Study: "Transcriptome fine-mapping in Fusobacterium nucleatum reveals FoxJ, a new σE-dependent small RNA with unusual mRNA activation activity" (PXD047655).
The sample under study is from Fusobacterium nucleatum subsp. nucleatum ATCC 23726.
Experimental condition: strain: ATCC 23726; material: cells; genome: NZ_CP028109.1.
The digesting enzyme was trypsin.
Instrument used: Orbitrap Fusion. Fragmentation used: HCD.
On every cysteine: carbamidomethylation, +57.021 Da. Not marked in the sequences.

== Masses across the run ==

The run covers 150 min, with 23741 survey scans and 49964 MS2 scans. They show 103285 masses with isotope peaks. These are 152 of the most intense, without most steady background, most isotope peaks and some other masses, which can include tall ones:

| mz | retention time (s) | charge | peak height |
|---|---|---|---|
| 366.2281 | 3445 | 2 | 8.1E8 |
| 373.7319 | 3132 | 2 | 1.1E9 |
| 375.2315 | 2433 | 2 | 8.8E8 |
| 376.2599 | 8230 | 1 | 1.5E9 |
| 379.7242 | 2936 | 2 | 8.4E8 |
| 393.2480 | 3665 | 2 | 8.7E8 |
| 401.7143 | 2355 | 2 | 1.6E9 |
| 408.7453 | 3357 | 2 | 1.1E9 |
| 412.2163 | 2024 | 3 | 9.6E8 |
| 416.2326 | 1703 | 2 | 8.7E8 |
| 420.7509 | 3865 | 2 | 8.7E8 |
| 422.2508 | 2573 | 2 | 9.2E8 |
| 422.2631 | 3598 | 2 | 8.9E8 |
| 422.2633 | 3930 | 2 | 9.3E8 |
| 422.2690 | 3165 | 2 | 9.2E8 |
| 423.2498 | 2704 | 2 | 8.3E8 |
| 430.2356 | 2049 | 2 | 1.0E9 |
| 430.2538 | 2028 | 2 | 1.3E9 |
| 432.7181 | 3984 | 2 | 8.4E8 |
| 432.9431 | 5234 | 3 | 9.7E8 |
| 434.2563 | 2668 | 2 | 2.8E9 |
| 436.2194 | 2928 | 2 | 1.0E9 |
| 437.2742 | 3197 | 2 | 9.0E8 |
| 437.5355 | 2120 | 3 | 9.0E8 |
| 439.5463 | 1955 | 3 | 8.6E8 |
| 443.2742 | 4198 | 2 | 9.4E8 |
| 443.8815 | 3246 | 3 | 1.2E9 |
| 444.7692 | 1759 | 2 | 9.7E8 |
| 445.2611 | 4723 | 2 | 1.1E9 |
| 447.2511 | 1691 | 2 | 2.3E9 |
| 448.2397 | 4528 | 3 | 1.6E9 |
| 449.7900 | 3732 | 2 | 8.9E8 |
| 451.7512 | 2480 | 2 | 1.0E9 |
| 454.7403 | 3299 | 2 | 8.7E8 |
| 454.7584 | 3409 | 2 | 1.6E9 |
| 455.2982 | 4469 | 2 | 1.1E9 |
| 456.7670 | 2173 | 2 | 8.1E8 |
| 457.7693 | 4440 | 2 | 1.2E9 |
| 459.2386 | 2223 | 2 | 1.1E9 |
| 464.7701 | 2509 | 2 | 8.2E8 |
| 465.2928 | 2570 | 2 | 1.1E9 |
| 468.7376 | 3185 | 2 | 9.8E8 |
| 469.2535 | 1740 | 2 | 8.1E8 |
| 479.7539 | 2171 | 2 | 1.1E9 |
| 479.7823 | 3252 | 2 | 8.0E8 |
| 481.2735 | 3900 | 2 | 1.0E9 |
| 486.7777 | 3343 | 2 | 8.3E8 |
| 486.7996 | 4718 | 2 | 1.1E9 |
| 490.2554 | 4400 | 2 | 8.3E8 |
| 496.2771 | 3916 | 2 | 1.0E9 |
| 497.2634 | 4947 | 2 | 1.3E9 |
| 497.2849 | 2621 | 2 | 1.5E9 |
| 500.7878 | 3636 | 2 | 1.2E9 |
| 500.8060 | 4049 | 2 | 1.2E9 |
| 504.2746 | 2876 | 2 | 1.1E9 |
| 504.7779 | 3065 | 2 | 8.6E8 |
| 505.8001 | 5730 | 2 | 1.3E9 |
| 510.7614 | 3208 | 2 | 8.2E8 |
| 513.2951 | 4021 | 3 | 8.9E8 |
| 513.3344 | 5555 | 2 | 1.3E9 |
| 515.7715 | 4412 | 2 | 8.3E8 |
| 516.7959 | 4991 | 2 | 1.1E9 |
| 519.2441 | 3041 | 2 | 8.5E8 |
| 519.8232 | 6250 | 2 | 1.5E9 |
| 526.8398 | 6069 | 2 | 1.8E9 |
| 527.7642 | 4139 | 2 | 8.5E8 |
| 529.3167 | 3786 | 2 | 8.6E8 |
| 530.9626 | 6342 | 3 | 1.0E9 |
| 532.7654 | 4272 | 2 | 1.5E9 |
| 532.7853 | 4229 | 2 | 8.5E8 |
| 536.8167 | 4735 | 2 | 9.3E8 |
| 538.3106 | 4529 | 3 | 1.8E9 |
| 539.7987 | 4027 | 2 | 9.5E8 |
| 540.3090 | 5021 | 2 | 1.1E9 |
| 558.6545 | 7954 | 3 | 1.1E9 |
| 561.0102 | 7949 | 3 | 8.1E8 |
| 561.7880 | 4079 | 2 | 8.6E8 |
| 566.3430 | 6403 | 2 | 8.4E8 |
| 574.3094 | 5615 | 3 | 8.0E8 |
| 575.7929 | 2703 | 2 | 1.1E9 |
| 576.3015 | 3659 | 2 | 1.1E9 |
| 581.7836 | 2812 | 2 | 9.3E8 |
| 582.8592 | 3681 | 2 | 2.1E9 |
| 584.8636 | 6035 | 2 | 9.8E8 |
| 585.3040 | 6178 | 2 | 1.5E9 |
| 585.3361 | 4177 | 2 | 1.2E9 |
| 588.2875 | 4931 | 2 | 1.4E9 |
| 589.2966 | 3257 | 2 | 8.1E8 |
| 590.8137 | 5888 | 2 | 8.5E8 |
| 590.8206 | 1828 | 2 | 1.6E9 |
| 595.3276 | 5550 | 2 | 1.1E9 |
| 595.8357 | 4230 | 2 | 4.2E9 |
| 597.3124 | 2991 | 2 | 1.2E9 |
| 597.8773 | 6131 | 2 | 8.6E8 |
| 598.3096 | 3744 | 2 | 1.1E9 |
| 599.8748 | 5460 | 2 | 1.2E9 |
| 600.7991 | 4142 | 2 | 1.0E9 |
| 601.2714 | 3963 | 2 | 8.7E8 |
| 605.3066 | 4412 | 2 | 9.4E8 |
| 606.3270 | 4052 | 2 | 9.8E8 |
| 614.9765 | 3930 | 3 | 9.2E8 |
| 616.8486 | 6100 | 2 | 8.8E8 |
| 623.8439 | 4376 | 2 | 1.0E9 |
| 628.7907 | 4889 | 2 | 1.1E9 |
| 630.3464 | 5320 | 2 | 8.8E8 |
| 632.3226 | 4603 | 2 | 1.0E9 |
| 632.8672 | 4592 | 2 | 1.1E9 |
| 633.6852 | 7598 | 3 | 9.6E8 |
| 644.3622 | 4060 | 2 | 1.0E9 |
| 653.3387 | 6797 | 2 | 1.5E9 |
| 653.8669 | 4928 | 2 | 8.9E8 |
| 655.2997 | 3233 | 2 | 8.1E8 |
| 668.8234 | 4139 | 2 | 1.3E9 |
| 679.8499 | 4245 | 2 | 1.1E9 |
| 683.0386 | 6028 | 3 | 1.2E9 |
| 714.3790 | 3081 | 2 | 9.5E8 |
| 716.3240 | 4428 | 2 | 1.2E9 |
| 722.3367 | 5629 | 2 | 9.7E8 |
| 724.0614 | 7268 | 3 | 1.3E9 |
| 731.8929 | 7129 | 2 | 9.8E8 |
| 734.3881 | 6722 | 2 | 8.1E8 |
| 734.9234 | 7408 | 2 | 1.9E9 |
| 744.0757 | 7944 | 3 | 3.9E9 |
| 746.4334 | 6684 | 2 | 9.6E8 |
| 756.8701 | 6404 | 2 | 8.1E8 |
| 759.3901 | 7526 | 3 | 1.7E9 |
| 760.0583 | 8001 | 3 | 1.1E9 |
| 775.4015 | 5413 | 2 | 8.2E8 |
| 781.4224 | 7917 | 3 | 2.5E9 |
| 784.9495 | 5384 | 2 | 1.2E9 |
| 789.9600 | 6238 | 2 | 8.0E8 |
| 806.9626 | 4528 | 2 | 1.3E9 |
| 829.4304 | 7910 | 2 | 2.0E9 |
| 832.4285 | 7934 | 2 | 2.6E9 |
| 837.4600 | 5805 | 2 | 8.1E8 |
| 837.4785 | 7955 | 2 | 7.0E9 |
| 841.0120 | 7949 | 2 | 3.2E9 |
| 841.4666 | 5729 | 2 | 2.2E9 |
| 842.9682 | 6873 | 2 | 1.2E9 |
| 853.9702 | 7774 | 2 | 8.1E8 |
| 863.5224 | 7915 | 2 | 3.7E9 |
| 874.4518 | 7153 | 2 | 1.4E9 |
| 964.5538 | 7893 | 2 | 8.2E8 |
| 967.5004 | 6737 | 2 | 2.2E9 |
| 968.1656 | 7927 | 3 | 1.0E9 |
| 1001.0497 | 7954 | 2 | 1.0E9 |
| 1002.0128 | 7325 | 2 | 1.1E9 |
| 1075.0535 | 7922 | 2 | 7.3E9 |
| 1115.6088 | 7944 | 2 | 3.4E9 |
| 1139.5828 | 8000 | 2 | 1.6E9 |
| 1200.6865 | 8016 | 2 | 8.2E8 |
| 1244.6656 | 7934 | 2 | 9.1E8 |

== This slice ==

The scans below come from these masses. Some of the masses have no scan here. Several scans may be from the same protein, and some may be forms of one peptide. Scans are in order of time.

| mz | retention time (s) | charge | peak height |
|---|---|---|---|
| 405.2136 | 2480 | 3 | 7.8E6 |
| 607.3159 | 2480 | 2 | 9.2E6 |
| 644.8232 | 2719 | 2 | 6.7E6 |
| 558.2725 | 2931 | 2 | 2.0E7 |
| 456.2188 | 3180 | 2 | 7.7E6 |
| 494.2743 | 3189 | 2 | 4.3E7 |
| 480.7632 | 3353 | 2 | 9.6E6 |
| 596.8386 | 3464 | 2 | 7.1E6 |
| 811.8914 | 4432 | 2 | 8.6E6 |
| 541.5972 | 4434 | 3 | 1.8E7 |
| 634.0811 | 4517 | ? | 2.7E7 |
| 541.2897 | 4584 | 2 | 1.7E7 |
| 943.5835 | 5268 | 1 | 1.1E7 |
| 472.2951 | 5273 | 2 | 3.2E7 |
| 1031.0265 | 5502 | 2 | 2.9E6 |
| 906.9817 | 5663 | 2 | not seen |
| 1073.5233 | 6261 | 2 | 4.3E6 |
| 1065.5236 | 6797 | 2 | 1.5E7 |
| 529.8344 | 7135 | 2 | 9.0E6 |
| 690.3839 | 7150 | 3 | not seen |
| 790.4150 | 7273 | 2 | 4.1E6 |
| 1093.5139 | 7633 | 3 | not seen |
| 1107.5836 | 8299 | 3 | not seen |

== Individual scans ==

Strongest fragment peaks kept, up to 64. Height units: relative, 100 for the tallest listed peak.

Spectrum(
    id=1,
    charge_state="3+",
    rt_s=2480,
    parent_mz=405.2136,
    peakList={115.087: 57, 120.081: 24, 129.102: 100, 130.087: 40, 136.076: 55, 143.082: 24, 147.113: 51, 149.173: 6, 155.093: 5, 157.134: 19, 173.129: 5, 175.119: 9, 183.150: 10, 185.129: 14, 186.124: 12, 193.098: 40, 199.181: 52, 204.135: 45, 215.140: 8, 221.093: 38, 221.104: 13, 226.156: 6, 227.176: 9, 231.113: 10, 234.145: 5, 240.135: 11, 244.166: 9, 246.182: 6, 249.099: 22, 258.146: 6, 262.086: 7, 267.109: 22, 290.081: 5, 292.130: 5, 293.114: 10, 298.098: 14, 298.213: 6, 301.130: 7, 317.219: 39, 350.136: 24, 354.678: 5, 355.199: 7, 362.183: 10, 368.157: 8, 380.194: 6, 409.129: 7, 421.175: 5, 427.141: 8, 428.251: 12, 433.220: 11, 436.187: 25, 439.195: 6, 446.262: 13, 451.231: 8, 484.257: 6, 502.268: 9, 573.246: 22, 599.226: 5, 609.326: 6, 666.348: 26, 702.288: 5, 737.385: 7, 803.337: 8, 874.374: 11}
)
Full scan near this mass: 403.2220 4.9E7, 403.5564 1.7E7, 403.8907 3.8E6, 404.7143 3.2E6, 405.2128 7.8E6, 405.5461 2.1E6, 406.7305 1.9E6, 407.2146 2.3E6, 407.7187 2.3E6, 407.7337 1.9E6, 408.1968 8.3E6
Marked peaks: 147.113: y1 | 436.187: y3 | 573.246: y4 | 702.288: y5 | 803.337: y6 | 874.374: y7 | 292.130: y7 3+ | 227.176: b2 | 129.102: y1-H2O | 130.087: y1-NH3 | 258.146: y2-H2O | 199.181: a2 | 298.213: int(IIA) | 368.157: int(TEH) | 409.129: int(EHC-H2O) | 427.141: int(EHC) | 439.195: int(ATEH)
First choice: IIIATEHCEK (0.99)

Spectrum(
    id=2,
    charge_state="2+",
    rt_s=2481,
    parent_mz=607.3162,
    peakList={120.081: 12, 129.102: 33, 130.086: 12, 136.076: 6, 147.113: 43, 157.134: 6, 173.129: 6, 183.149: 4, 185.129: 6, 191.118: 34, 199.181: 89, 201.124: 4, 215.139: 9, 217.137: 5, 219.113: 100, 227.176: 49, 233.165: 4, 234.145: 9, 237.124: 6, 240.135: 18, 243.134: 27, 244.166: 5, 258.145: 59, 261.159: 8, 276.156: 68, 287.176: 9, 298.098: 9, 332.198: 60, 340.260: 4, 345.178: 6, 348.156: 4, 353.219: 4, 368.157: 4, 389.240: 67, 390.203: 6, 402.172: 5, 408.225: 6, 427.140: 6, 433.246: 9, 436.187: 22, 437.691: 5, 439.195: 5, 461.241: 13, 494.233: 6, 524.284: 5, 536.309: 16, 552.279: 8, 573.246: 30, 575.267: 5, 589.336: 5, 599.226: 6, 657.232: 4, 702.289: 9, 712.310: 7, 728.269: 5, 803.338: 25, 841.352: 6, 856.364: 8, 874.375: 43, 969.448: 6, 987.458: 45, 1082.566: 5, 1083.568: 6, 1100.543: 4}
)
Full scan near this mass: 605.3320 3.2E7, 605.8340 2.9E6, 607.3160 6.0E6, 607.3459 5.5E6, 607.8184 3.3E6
Same neutral mass as scan 1, in a different charge state and at about the same time. Shared peaks include scan 1's b2, y1, y3, y4, y5, y6 and y7.
Marked peaks: 147.113: y1 | 276.156: y2 | 436.187: y3 | 573.246: y4 | 702.289: y5 | 803.338: y6 | 402.172: y6 2+ | 874.375: y7 | 437.691: y7 2+ | 987.458: y8 | 494.233: y8 2+ | 1100.543: y9 | 227.176: b2 | 340.260: b3 | 129.102: y1-H2O | 130.086: y1-NH3 | 258.145: y2-H2O | 856.364: y7-H2O | 969.448: y8-H2O | 199.181: a2 | 157.134: int(IA-CO) | 185.129: int(IA) | 298.098: int(HC) | 368.157: int(TEH) | 427.140: int(EHC) | 439.195: int(ATEH)
First choice: IIIATEHCEK (0.99)

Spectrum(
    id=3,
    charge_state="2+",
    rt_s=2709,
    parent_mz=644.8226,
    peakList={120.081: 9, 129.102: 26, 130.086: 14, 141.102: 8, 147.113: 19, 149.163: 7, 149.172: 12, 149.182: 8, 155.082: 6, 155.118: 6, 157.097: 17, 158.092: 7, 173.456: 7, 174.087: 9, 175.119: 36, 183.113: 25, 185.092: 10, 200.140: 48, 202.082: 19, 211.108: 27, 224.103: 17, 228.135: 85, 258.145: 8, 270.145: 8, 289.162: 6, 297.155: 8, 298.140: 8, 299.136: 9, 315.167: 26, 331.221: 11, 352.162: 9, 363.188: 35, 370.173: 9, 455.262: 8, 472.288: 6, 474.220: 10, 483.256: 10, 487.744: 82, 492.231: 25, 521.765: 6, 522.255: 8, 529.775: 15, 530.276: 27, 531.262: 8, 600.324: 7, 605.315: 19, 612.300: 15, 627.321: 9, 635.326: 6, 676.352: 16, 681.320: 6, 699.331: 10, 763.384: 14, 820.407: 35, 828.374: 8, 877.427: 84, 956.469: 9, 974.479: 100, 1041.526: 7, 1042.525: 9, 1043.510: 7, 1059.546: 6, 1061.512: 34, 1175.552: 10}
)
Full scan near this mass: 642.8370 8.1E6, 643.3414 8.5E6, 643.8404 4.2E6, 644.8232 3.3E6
Marked peaks: 147.113: y1 | 363.188: y3 | 492.231: y4 | 605.315: y5 | 676.352: y6 | 763.384: y7 | 820.407: y8 | 877.427: y9 | 974.479: y10 | 487.744: y10 2+ | 1061.512: y11 | 531.262: y11 2+ | 1175.552: y12 | 228.135: b2 | 315.167: b3 | 129.102: y1-H2O | 130.086: y1-NH3 | 258.145: y2-H2O | 474.220: y4-H2O | 956.469: y10-H2O | 1043.510: y11-H2O | 522.255: y11-H2O 2+ | 211.108: b2-NH3 | 297.155: b3-H2O | 298.140: b3-NH3 | 200.140: a2 | 155.082: int(PG) | 157.097: int(SP-CO) | 174.087: int(NS-CO) | 185.092: int(SP) | 202.082: int(NS) | 299.136: int(NSP) | 370.173: int(PGGSA) | 483.256: int(PGGSAL)
First choice: INSPGGSALESEK (0.99)

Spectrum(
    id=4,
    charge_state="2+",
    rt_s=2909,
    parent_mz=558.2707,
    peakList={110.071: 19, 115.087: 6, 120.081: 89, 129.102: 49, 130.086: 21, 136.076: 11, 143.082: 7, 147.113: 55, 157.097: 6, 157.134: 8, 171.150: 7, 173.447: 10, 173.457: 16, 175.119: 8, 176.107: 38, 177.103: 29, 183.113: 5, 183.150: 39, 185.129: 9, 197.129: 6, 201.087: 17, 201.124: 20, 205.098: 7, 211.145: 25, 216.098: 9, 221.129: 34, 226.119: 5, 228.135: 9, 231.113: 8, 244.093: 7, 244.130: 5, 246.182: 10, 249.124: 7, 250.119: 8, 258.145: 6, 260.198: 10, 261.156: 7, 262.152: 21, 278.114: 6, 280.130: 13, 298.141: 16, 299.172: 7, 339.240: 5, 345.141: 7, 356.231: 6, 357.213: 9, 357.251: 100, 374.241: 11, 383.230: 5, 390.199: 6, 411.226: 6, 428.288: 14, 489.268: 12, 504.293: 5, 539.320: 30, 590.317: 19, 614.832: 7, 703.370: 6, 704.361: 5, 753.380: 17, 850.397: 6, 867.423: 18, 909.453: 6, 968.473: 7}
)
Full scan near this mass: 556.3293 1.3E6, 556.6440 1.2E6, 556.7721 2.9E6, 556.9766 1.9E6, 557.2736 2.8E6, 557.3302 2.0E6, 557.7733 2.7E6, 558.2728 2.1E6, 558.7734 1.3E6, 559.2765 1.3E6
Marked peaks: 147.113: y1 | 246.182: y2 | 374.241: y3 | 489.268: y4 | 590.317: y5 | 753.380: y6 | 867.423: y7 | 968.473: y8 | 249.124: b2 | 129.102: y1-H2O | 130.086: y1-NH3 | 356.231: y3-H2O | 357.213: y3-NH3 | 850.397: y7-NH3 | 231.113: b2-H2O | 221.129: a2 | 345.141: int(TDQ) | 120.081: imm F | 136.076: imm Y
First choice: FTNYTDQVK (0.99)

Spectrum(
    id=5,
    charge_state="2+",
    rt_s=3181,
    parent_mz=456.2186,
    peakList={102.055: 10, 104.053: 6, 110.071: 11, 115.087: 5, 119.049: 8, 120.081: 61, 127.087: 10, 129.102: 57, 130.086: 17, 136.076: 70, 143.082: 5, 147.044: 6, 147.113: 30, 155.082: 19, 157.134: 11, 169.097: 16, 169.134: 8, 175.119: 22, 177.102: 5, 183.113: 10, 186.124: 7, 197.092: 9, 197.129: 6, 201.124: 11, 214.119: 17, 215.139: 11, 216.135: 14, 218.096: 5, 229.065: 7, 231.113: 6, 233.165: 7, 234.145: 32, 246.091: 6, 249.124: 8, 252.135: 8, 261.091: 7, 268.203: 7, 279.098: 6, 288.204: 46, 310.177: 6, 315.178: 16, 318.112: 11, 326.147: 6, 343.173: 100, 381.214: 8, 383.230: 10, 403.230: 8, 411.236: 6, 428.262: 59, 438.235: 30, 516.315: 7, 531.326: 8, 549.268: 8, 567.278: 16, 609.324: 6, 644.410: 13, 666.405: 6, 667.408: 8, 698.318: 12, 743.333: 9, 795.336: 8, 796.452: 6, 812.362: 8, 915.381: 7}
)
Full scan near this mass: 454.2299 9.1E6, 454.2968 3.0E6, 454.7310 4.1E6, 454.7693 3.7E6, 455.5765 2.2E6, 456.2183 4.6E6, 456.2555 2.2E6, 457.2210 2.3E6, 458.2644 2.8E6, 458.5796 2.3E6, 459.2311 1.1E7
Marked peaks: 147.113: y1 | 234.145: y2 | 381.214: y3 | 438.235: y4 | 567.278: y5 | 698.318: y6 | 812.362: y7 | 214.119: b2 | 129.102: y1-H2O | 130.086: y1-NH3 | 216.135: y2-H2O | 549.268: y5-H2O | 795.336: y7-NH3 | 197.092: b2-NH3 | 186.124: a2 | 318.112: int(MEG) | 102.055: imm E | 104.053: imm M | 120.081: imm F
First choice: VNMEGFSK (0.99)

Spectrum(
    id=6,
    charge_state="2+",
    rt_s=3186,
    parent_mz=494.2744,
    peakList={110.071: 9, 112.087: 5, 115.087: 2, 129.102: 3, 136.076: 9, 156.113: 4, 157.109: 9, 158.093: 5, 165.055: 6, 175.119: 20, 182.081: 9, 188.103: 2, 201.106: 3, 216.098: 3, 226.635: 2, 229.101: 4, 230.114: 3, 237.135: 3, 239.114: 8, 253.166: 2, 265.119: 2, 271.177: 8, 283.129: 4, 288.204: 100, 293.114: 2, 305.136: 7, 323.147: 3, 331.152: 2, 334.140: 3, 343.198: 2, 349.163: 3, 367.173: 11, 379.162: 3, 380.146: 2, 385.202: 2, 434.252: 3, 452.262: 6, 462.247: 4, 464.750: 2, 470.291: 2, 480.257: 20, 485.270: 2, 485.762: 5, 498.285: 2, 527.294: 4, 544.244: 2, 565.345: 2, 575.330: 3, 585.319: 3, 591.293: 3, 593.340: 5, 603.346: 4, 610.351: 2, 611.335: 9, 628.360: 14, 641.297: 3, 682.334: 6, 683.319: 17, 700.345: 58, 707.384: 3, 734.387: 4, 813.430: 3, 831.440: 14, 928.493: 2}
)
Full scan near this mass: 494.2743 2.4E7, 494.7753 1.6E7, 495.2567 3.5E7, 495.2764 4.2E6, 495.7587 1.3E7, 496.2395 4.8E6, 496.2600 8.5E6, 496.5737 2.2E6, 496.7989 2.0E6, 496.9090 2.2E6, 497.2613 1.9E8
Marked peaks: 175.119: y1 | 288.204: y2 | 603.346: y5 | 734.387: y6 | 831.440: y7 | 385.202: b3 | 498.285: b4 | 585.319: b5 | 700.345: b6 | 813.430: b7 | 157.109: y1-H2O | 158.093: y1-NH3 | 271.177: y2-NH3 | 237.135: b2-NH3 | 682.334: b6-H2O | 683.319: b6-NH3 | 470.291: a4 | 485.270: parent-H2O 2+ | 485.762: parent-NH3 2+ | 201.106: int(PM-CO) | 229.101: int(PM) | 544.244: int(PMLSD) | 112.087: imm R-NH3
First choice: RPMLSDLR (0.99)

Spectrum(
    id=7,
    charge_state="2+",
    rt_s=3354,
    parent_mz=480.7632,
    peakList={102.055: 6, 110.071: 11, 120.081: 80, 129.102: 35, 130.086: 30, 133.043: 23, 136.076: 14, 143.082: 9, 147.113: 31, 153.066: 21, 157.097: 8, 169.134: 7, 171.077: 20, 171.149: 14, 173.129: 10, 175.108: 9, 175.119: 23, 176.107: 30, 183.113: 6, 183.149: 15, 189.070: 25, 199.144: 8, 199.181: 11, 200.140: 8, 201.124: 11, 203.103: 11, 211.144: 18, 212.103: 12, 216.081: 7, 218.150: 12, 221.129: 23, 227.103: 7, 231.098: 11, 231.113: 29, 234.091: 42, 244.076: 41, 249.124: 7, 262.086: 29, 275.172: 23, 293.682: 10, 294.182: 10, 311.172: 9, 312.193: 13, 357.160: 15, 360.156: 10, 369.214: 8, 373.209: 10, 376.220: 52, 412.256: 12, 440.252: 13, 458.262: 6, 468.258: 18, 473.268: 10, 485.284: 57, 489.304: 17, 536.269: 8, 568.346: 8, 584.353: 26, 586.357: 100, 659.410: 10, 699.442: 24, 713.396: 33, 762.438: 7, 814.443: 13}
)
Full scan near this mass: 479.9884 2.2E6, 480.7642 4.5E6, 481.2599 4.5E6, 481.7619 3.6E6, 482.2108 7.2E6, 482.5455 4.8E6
Marked peaks: 147.113: y1 | 218.150: y2 | 275.172: y3 | 376.220: y4 | 489.304: y5 | 586.357: y6 | 293.682: y6 2+ | 699.442: y7 | 262.086: b2 | 129.102: y1-H2O | 130.086: y1-NH3 | 200.140: y2-H2O | 201.124: y2-NH3 | 568.346: y6-H2O | 244.076: b2-H2O | 357.160: b3-H2O | 133.043: a1 | 234.091: a2 | 294.182: int(TLP-H2O) | 312.193: int(TLP) | 369.214: int(PLTG) | 440.252: int(PLTGA)
First choice: CTLPLTGAK (0.99)
Probable co-eluting peptide: FTEVPNVR, 2+, precursor 481.26. Ions: 175.119: y1 | 249.124: b2 | 485.284: y4 | 584.353: y5 | 713.396: y6 | 814.443: y7

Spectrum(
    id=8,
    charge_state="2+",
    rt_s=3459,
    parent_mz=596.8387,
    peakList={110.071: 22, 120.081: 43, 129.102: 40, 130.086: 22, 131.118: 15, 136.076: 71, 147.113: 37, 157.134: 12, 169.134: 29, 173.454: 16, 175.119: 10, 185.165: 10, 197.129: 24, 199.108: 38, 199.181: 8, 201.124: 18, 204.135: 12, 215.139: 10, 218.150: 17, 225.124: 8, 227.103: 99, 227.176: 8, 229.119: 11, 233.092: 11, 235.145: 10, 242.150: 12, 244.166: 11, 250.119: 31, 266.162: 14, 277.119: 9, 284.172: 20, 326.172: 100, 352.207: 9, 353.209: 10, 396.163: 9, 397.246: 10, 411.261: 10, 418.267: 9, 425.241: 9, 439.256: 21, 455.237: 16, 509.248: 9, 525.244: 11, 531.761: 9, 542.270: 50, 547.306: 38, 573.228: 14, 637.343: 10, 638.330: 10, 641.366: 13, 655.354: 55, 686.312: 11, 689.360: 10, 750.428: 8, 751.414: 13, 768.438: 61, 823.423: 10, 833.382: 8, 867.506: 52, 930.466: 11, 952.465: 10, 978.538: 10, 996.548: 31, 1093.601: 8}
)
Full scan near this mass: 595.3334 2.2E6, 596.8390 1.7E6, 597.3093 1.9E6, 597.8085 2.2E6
Marked peaks: 147.113: y1 | 284.172: y2 | 455.237: y4 | 542.270: y5 | 655.354: y6 | 768.438: y7 | 867.506: y8 | 996.548: y9 | 1093.601: y10 | 547.306: y10 2+ | 197.129: b2 | 326.172: b3 | 425.241: b4 | 129.102: y1-H2O | 130.086: y1-NH3 | 266.162: y2-H2O | 525.244: y5-NH3 | 637.343: y6-H2O | 638.330: y6-NH3 | 750.428: y7-H2O | 751.414: y7-NH3 | 978.538: y9-H2O | 169.134: a2 | 397.246: a4 | 199.108: int(PE-CO) | 199.181: int(LL-CO) | 201.124: int(LS) | 227.103: int(PE) | 227.176: int(LL) | 229.119: int(EV) | 396.163: int(SGNH) | 439.256: int(PEVL) | 110.071: imm H
First choice: VPEVLLSGNHK (0.99)

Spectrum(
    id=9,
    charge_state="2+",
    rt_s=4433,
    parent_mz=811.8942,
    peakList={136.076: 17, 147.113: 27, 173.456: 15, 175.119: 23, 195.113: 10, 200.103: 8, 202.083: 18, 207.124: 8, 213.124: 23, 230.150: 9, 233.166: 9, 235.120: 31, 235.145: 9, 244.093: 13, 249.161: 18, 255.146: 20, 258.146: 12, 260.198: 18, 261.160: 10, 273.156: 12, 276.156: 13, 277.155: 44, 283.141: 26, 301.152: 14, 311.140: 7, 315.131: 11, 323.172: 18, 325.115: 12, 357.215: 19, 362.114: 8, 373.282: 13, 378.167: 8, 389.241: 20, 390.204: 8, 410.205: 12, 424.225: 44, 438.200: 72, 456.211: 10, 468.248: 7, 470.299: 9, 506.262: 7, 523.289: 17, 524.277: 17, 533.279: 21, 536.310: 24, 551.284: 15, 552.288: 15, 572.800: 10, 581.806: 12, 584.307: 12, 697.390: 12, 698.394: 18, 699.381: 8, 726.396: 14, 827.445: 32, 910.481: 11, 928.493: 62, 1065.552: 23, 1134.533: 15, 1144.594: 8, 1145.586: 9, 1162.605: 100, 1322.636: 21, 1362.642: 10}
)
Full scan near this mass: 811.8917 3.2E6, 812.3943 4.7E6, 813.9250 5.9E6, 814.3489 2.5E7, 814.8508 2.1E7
Marked peaks: 175.119: y1 | 726.396: y6 | 827.445: y7 | 928.493: y8 | 1065.552: y9 | 533.279: y9 2+ | 1162.605: y10 | 581.806: y10 2+ | 1322.636: y11 | 202.083: b3 | 301.152: b4 | 910.481: y8-H2O | 524.277: y9-H2O 2+ | 1144.594: y10-H2O | 1145.586: y10-NH3 | 572.800: y10-H2O 2+ | 283.141: b4-H2O | 273.156: a4
First choice: GGSVCPHTTSFGFIR (0.99)

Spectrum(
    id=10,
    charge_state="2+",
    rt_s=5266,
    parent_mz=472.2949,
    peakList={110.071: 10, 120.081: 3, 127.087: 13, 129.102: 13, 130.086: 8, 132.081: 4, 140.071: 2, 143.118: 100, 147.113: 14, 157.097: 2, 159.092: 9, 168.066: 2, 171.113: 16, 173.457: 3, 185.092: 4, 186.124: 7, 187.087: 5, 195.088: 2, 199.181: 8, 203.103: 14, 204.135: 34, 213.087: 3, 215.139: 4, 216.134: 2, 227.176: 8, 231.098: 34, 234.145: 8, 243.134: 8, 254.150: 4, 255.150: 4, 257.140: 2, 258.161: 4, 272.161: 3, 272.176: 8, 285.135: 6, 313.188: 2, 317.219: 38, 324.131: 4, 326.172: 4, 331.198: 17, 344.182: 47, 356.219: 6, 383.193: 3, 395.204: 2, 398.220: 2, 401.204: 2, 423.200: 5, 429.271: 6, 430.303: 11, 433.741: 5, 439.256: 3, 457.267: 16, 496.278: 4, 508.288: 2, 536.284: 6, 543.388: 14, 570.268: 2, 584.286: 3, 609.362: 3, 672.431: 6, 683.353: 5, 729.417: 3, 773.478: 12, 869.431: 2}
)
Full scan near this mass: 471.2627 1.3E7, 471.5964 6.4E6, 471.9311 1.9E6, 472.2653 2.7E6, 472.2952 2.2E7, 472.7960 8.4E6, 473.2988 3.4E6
Marked peaks: 147.113: y1 | 204.135: y2 | 317.219: y3 | 430.303: y4 | 543.388: y5 | 672.431: y6 | 773.478: y7 | 171.113: b2 | 272.161: b3 | 401.204: b4 | 129.102: y1-H2O | 130.086: y1-NH3 | 186.124: y2-H2O | 254.150: b3-H2O | 383.193: b4-H2O | 496.278: b5-H2O | 609.362: b6-H2O | 143.118: a2 | 199.181: int(LI-CO) | 203.103: int(TE-CO) | 213.087: int(TE-H2O) | 215.139: int(IT) | 227.176: int(LI) | 231.098: int(TE) | 243.134: int(EL) | 326.172: int(ITE-H2O) | 344.182: int(ITE) | 356.219: int(ELI) | 457.267: int(ITEL)
First choice: GITELIIGK (0.99)

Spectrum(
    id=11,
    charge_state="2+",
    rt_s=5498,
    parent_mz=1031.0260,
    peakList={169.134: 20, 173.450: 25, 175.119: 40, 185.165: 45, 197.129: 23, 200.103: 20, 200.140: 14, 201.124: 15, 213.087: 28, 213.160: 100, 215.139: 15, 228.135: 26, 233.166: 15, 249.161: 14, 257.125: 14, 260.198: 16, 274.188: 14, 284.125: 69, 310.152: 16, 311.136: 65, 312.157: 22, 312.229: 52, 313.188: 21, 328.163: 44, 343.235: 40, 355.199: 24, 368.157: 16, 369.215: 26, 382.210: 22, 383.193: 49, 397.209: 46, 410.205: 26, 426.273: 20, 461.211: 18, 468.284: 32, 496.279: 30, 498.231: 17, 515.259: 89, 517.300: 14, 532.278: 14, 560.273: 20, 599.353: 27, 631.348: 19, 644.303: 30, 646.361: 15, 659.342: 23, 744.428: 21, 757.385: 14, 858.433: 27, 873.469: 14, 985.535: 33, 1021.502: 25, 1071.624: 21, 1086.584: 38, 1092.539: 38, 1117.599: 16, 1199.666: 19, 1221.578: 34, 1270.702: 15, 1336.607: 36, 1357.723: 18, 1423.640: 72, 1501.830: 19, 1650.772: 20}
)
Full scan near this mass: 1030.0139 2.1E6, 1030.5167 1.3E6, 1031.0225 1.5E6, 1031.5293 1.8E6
Marked peaks: 175.119: y1 | 274.188: y2 | 599.353: y5 | 985.535: y9 | 1086.584: y10 | 1199.666: y11 | 1270.702: y12
First choice: GESTLDTSALTGESLPVEVR (0.90)

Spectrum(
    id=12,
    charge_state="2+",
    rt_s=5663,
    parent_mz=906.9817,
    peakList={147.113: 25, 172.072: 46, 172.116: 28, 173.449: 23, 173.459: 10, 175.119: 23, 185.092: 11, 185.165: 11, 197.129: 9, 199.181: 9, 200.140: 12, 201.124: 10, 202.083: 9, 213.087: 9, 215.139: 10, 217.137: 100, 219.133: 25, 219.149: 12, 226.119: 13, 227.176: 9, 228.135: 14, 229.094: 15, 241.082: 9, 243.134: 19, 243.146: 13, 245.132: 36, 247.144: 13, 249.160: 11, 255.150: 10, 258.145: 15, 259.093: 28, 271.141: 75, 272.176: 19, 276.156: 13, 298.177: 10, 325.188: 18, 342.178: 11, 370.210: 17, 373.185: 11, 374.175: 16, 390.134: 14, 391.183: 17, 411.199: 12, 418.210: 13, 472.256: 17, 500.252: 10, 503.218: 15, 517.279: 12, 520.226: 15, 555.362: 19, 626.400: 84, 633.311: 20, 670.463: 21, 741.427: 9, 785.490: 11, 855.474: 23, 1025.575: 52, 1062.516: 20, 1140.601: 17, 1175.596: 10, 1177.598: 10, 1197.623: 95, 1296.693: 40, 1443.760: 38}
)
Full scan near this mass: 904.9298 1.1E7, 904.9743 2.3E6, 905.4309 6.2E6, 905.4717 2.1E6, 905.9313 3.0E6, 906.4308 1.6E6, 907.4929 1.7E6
Marked peaks: 175.119: y1 | 555.362: y5 | 626.400: y6 | 741.427: y7 | 855.474: y8 | 1025.575: y10 | 1140.601: y11 | 1197.623: y12 | 1296.693: y13 | 1443.760: y14 | 172.072: b2 | 271.141: b3 | 370.210: b4 | 517.279: b5 | 500.252: b5-NH3 | 243.146: a3 | 197.129: int(PV) | 200.140: int(IN-CO) | 219.149: int(VF-CO) | 228.135: int(IN) | 247.144: int(VF)
First choice: GNVVFVGDGINDAPVLAR (0.99)

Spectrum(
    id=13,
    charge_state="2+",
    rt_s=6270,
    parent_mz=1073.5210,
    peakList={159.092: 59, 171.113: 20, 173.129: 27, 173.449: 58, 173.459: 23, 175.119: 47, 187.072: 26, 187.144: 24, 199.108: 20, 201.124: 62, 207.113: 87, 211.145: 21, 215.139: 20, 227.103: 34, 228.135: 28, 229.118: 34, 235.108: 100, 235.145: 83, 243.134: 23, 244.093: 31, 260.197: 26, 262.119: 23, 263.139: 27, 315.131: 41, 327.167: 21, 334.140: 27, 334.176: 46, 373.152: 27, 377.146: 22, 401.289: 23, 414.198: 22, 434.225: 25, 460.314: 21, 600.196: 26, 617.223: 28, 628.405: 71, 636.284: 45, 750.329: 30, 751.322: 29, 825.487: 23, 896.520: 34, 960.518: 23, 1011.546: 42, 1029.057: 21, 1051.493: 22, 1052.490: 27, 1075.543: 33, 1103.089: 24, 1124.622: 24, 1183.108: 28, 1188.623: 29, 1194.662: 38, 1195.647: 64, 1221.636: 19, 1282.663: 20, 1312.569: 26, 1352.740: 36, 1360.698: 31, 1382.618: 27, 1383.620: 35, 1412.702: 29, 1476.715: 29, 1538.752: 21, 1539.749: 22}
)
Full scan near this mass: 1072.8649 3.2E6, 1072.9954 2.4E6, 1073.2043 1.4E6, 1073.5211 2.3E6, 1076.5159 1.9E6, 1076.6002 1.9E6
Marked peaks: 260.197: y2 | 460.314: y4 | 628.405: y6 | 960.518: y10 | 1075.543: y11 | 1188.623: y12 | 373.152: b3 | 617.223: b5 | 825.487: y9-CH4SO | 896.520: y10-CH4SO | 1011.546: y11-CH4SO | 1352.740: y14-CH4SO | 159.092: imm W
First choice: WGEEDIDIIDAGGM[+15.9949]PASIIK (0.90)
Probable co-eluting peptide: SFVAGADIAEMSTLNSDEGTK, 2+, precursor 1072.00. Ions: 235.108: b2 | 334.176: b3 | 434.225: y4 | 636.284: y6 | 750.329: y7 | 1051.493: y10 | 1382.618: y13

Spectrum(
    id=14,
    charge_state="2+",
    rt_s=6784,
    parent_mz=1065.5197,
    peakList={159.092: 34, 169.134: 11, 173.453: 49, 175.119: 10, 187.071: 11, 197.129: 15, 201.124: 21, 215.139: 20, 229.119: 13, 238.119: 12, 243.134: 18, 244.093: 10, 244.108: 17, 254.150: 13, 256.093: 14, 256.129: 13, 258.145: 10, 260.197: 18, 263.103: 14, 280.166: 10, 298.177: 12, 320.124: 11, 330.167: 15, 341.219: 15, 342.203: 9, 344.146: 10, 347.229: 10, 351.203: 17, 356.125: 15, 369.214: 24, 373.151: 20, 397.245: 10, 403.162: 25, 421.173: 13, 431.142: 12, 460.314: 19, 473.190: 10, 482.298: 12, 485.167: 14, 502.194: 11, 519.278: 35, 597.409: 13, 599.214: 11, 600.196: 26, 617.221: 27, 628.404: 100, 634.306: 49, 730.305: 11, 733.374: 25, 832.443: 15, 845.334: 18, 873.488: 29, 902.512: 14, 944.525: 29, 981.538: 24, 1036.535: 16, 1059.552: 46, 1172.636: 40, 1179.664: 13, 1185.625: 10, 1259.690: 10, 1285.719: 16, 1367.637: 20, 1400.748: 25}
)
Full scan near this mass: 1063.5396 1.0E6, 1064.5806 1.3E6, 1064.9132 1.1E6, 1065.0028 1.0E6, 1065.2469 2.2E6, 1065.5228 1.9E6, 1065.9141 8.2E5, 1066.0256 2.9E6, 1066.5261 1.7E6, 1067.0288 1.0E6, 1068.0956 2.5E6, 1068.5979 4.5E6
Compared with scan 13, the neutral mass is about 16.00 Da lighter. Recurring here: scan 13's b3, b5, y2, y4 and y6. Shifted by that mass: that scan's y10 to 944.525, y11 to 1059.552, y12 to 1172.636.
Marked peaks: 260.197: y2 | 460.314: y4 | 628.404: y6 | 873.488: y9 | 944.525: y10 | 1059.552: y11 | 1172.636: y12 | 1285.719: y13 | 1400.748: y14 | 244.108: b2 | 373.151: b3 | 502.194: b4 | 617.221: b5 | 730.305: b6 | 845.334: b7 | 599.214: b5-H2O | 238.119: int(PAS-H2O) | 244.093: int(DAG) | 256.129: int(PAS) | 342.203: int(IDI) | 344.146: int(DID) | 369.214: int(PASI) | 431.142: int(GEED) | 473.190: int(EDID) | 482.298: int(PASII) | 159.092: imm W
First choice: WGEEDIDIIDAGGMPASIIK (0.90)

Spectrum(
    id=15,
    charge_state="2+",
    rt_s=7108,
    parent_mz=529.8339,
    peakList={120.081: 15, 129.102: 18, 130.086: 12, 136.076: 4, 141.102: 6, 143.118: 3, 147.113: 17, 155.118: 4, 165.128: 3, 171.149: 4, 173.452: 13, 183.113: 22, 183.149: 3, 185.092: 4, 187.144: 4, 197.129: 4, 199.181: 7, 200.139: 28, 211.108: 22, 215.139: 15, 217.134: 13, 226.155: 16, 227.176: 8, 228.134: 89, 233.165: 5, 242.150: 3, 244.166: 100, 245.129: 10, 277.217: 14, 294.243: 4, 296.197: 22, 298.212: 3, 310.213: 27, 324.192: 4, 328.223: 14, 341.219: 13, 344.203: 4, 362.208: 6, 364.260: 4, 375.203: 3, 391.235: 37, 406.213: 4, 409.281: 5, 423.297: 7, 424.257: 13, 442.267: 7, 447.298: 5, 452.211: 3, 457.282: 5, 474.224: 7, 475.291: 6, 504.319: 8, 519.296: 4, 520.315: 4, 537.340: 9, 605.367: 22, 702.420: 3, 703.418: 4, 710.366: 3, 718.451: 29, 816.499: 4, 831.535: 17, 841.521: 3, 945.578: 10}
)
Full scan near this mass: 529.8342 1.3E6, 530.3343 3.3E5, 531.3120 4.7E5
Marked peaks: 147.113: y1 | 244.166: y2 | 391.235: y3 | 504.319: y4 | 605.367: y5 | 718.451: y6 | 831.535: y7 | 945.578: y8 | 228.134: b2 | 341.219: b3 | 129.102: y1-H2O | 130.086: y1-NH3 | 226.155: y2-H2O | 211.108: b2-NH3 | 324.192: b3-NH3 | 537.340: b5-H2O | 200.139: a2 | 187.144: int(LT-CO) | 197.129: int(LT-H2O) | 199.181: int(IL-CO) | 215.139: int(LT) | 217.134: int(FP-CO) | 227.176: int(IL) | 245.129: int(FP) | 310.213: int(ILT-H2O) | 328.223: int(ILT) | 362.208: int(TLF) | 442.267: int(NILT) | 475.291: int(LTLF) | 120.081: imm F
First choice: INILTLFPK (0.99)

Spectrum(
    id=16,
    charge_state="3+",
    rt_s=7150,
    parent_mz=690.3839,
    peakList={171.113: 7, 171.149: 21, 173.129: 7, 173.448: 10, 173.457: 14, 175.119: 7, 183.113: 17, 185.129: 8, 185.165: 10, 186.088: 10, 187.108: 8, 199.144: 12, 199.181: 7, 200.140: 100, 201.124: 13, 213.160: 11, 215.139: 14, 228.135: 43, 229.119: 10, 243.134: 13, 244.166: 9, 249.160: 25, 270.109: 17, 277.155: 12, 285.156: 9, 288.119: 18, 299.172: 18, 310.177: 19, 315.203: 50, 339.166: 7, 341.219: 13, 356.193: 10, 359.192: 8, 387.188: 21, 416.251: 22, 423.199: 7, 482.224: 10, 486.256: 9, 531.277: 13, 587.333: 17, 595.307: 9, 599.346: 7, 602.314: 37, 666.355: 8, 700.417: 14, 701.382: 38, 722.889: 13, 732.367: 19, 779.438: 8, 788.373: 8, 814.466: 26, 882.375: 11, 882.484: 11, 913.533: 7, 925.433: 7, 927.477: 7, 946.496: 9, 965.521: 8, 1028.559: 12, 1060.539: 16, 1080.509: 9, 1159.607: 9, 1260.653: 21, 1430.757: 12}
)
Marked peaks: 310.177: y2 | 482.224: y4 | 595.307: y5 | 732.367: y6 | 946.496: y8 | 1060.539: y9 | 1159.607: y10 | 1260.653: y11 | 1430.757: y13 | 228.135: b2 | 341.219: b3 | 814.466: b16-NH3 2+ | 200.140: a2 | 285.156: int(NLG) | 299.172: int(LAN) | 356.193: int(ANLG) | 423.199: int(HIGD)
First choice: NILANLGITVNTLHIGDYK (0.99)
Probable co-eluting peptide: ASEVVLEAGALDVLVADTPAK, 3+, precursor 690.04. Ions: 288.119: b3 | 315.203: y3 | 387.188: b4 | 416.251: y4 | 486.256: b5 | 531.277: y5 | 602.314: y6 | 701.382: y7 | 913.533: y9 | 927.477: b10 | 1028.559: y10

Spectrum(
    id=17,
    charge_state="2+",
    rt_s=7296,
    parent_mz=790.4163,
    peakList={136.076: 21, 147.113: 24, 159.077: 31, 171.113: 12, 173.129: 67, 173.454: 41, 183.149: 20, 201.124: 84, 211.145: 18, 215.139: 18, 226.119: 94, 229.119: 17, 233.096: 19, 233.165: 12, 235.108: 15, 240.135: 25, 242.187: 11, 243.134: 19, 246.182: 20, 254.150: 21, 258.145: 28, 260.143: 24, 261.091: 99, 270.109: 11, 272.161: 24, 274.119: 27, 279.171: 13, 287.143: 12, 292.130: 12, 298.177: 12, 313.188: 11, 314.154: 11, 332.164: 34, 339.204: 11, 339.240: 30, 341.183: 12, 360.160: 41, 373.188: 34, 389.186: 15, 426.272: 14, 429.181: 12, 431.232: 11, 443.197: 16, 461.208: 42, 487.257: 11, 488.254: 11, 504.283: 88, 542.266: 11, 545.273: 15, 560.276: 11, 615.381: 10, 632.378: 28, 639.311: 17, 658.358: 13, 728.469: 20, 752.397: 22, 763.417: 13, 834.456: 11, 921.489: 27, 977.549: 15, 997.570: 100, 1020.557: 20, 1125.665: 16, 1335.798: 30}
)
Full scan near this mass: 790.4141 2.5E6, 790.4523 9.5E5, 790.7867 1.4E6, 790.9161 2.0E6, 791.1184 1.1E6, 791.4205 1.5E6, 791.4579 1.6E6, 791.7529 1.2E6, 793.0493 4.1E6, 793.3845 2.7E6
Marked peaks: 279.171: y2 | 504.283: y4 | 632.378: y5 | 763.417: y6 | 834.456: y7 | 921.489: y8 | 1020.557: y9 | 201.124: b2 | 332.164: b3 | 461.208: b4 | 560.276: b5 | 487.257: y4-NH3 | 314.154: b3-H2O | 443.197: b4-H2O | 542.266: b5-H2O | 173.129: a2 | 240.135: int(VSA-H2O) | 258.145: int(VSA) | 360.160: int(MEV) | 373.188: int(PQF) | 389.186: int(VSAM)
First choice: SIMEVVSAMKPQFI (0.99)

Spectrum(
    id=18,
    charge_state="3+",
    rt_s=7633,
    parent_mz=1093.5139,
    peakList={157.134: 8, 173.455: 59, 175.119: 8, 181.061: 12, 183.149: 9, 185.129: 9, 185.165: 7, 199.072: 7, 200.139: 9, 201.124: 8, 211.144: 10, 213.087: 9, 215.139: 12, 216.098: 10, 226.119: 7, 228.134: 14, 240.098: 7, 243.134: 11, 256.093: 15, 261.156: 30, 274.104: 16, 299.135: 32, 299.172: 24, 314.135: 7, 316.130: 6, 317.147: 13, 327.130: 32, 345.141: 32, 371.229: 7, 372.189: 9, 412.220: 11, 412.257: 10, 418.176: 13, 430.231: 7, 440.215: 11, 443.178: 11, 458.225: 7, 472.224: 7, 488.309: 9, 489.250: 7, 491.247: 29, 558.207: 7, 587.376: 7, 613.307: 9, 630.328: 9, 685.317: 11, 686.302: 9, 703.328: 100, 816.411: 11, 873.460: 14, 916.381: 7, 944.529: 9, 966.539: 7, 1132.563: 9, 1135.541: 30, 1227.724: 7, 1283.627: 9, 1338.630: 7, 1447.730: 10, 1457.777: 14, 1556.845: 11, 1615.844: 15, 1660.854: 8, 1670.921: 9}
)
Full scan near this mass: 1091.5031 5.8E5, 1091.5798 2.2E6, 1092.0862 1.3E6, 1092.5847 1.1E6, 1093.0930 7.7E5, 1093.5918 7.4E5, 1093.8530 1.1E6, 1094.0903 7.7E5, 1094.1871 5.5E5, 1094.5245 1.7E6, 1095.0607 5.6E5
Marked peaks: 261.156: y2 | 491.247: y4 | 703.328: y6 | 816.411: y7 | 274.104: b3 | 345.141: b4 | 458.225: b5 | 372.189: y3-H2O | 685.317: y6-H2O | 686.302: y6-NH3 | 199.072: b2-H2O | 256.093: b3-H2O | 327.130: b4-H2O | 440.215: b5-H2O | 317.147: a4 | 430.231: a5 | 216.098: int(SGA) | 314.135: int(PDT) | 443.178: int(PDTE)
First choice: ESGAIEQDADIVAFLYREEYYIPDTENK (0.90)

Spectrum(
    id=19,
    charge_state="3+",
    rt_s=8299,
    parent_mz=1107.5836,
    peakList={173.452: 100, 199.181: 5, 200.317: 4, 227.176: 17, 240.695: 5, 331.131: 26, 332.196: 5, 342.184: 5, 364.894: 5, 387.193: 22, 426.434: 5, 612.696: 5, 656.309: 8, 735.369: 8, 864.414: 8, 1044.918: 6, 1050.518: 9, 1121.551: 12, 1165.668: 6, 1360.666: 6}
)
Marked peaks: none made
First choice: unknown

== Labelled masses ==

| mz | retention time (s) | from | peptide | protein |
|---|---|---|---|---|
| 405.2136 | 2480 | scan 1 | IIIATEHCEK | dxnH |
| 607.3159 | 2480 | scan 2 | IIIATEHCEK | dxnH |
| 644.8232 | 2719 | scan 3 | INSPGGSALESEK | Protease IV (Q8R672) |
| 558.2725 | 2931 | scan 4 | FTNYTDQVK | dnaB |
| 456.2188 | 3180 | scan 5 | VNMEGFSK | Protease IV (Q8R672) |
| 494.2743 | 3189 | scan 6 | RPMLSDLR | dnaB |
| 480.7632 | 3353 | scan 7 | CTLPLTGAK | dxnH |
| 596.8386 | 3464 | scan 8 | VPEVLLSGNHK | trmD |
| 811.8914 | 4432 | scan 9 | GGSVCPHTTSFGFIR | dxnH |
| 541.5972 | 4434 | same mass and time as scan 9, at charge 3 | GGSVCPHTTSFGFIR | dxnH |
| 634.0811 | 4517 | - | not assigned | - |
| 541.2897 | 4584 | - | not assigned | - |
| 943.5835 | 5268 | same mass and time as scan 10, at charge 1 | GITELIIGK | dnaB |
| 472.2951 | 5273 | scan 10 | GITELIIGK | dnaB |
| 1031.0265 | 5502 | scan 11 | GESTLDTSALTGESLPVEVR | cadA |
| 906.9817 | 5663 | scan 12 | GNVVFVGDGINDAPVLAR | cadA |
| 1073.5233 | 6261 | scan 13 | WGEEDIDIIDAGGM[+15.9949]PASIIK | dxnH |
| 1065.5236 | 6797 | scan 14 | WGEEDIDIIDAGGMPASIIK | dxnH |
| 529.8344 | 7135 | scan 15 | INILTLFPK | trmD |
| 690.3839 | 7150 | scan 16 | NILANLGITVNTLHIGDYK | Protease IV (Q8R672) |
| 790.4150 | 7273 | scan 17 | SIMEVVSAMKPQFI | Protease IV (Q8R672) |
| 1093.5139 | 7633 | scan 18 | ESGAIEQDADIVAFLYREEYYIPDTENK | dnaB |
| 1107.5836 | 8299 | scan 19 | not assigned | - |

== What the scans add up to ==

- Scans 1, 2, 7, 9, 13 and 14: 4 peptides of 3-oxoacid CoA-transferase, B subunit (dxnH, D5RDY6). These scans cover residues 61-95, 141-150 and 160-168 of its 219 residues.
- Scans 3, 5, 16 and 17: 4 peptides of Protease IV (FN0873, Q8R672). These scans cover residues 107-125, 272-284, 347-354 and 453-466 of its 494 residues.
- Scans 4, 6, 10 and 18: 4 peptides of Replicative DNA helicase (dnaB, D5RCV0). These scans cover residues 374-418 and 438-446 of its 446 residues.
- Scans 8 and 15: 2 peptides of tRNA (guanine-N(1)-)-methyltransferase (trmD, Q8R5Y4). These scans cover residues 3-11 and 185-195 of its 238 residues.
- Scans 11 and 12: 2 peptides of Cadmium-exporting ATPase (cadA, D5RE01). These scans cover residues 161-180 and 506-523 of its 624 residues.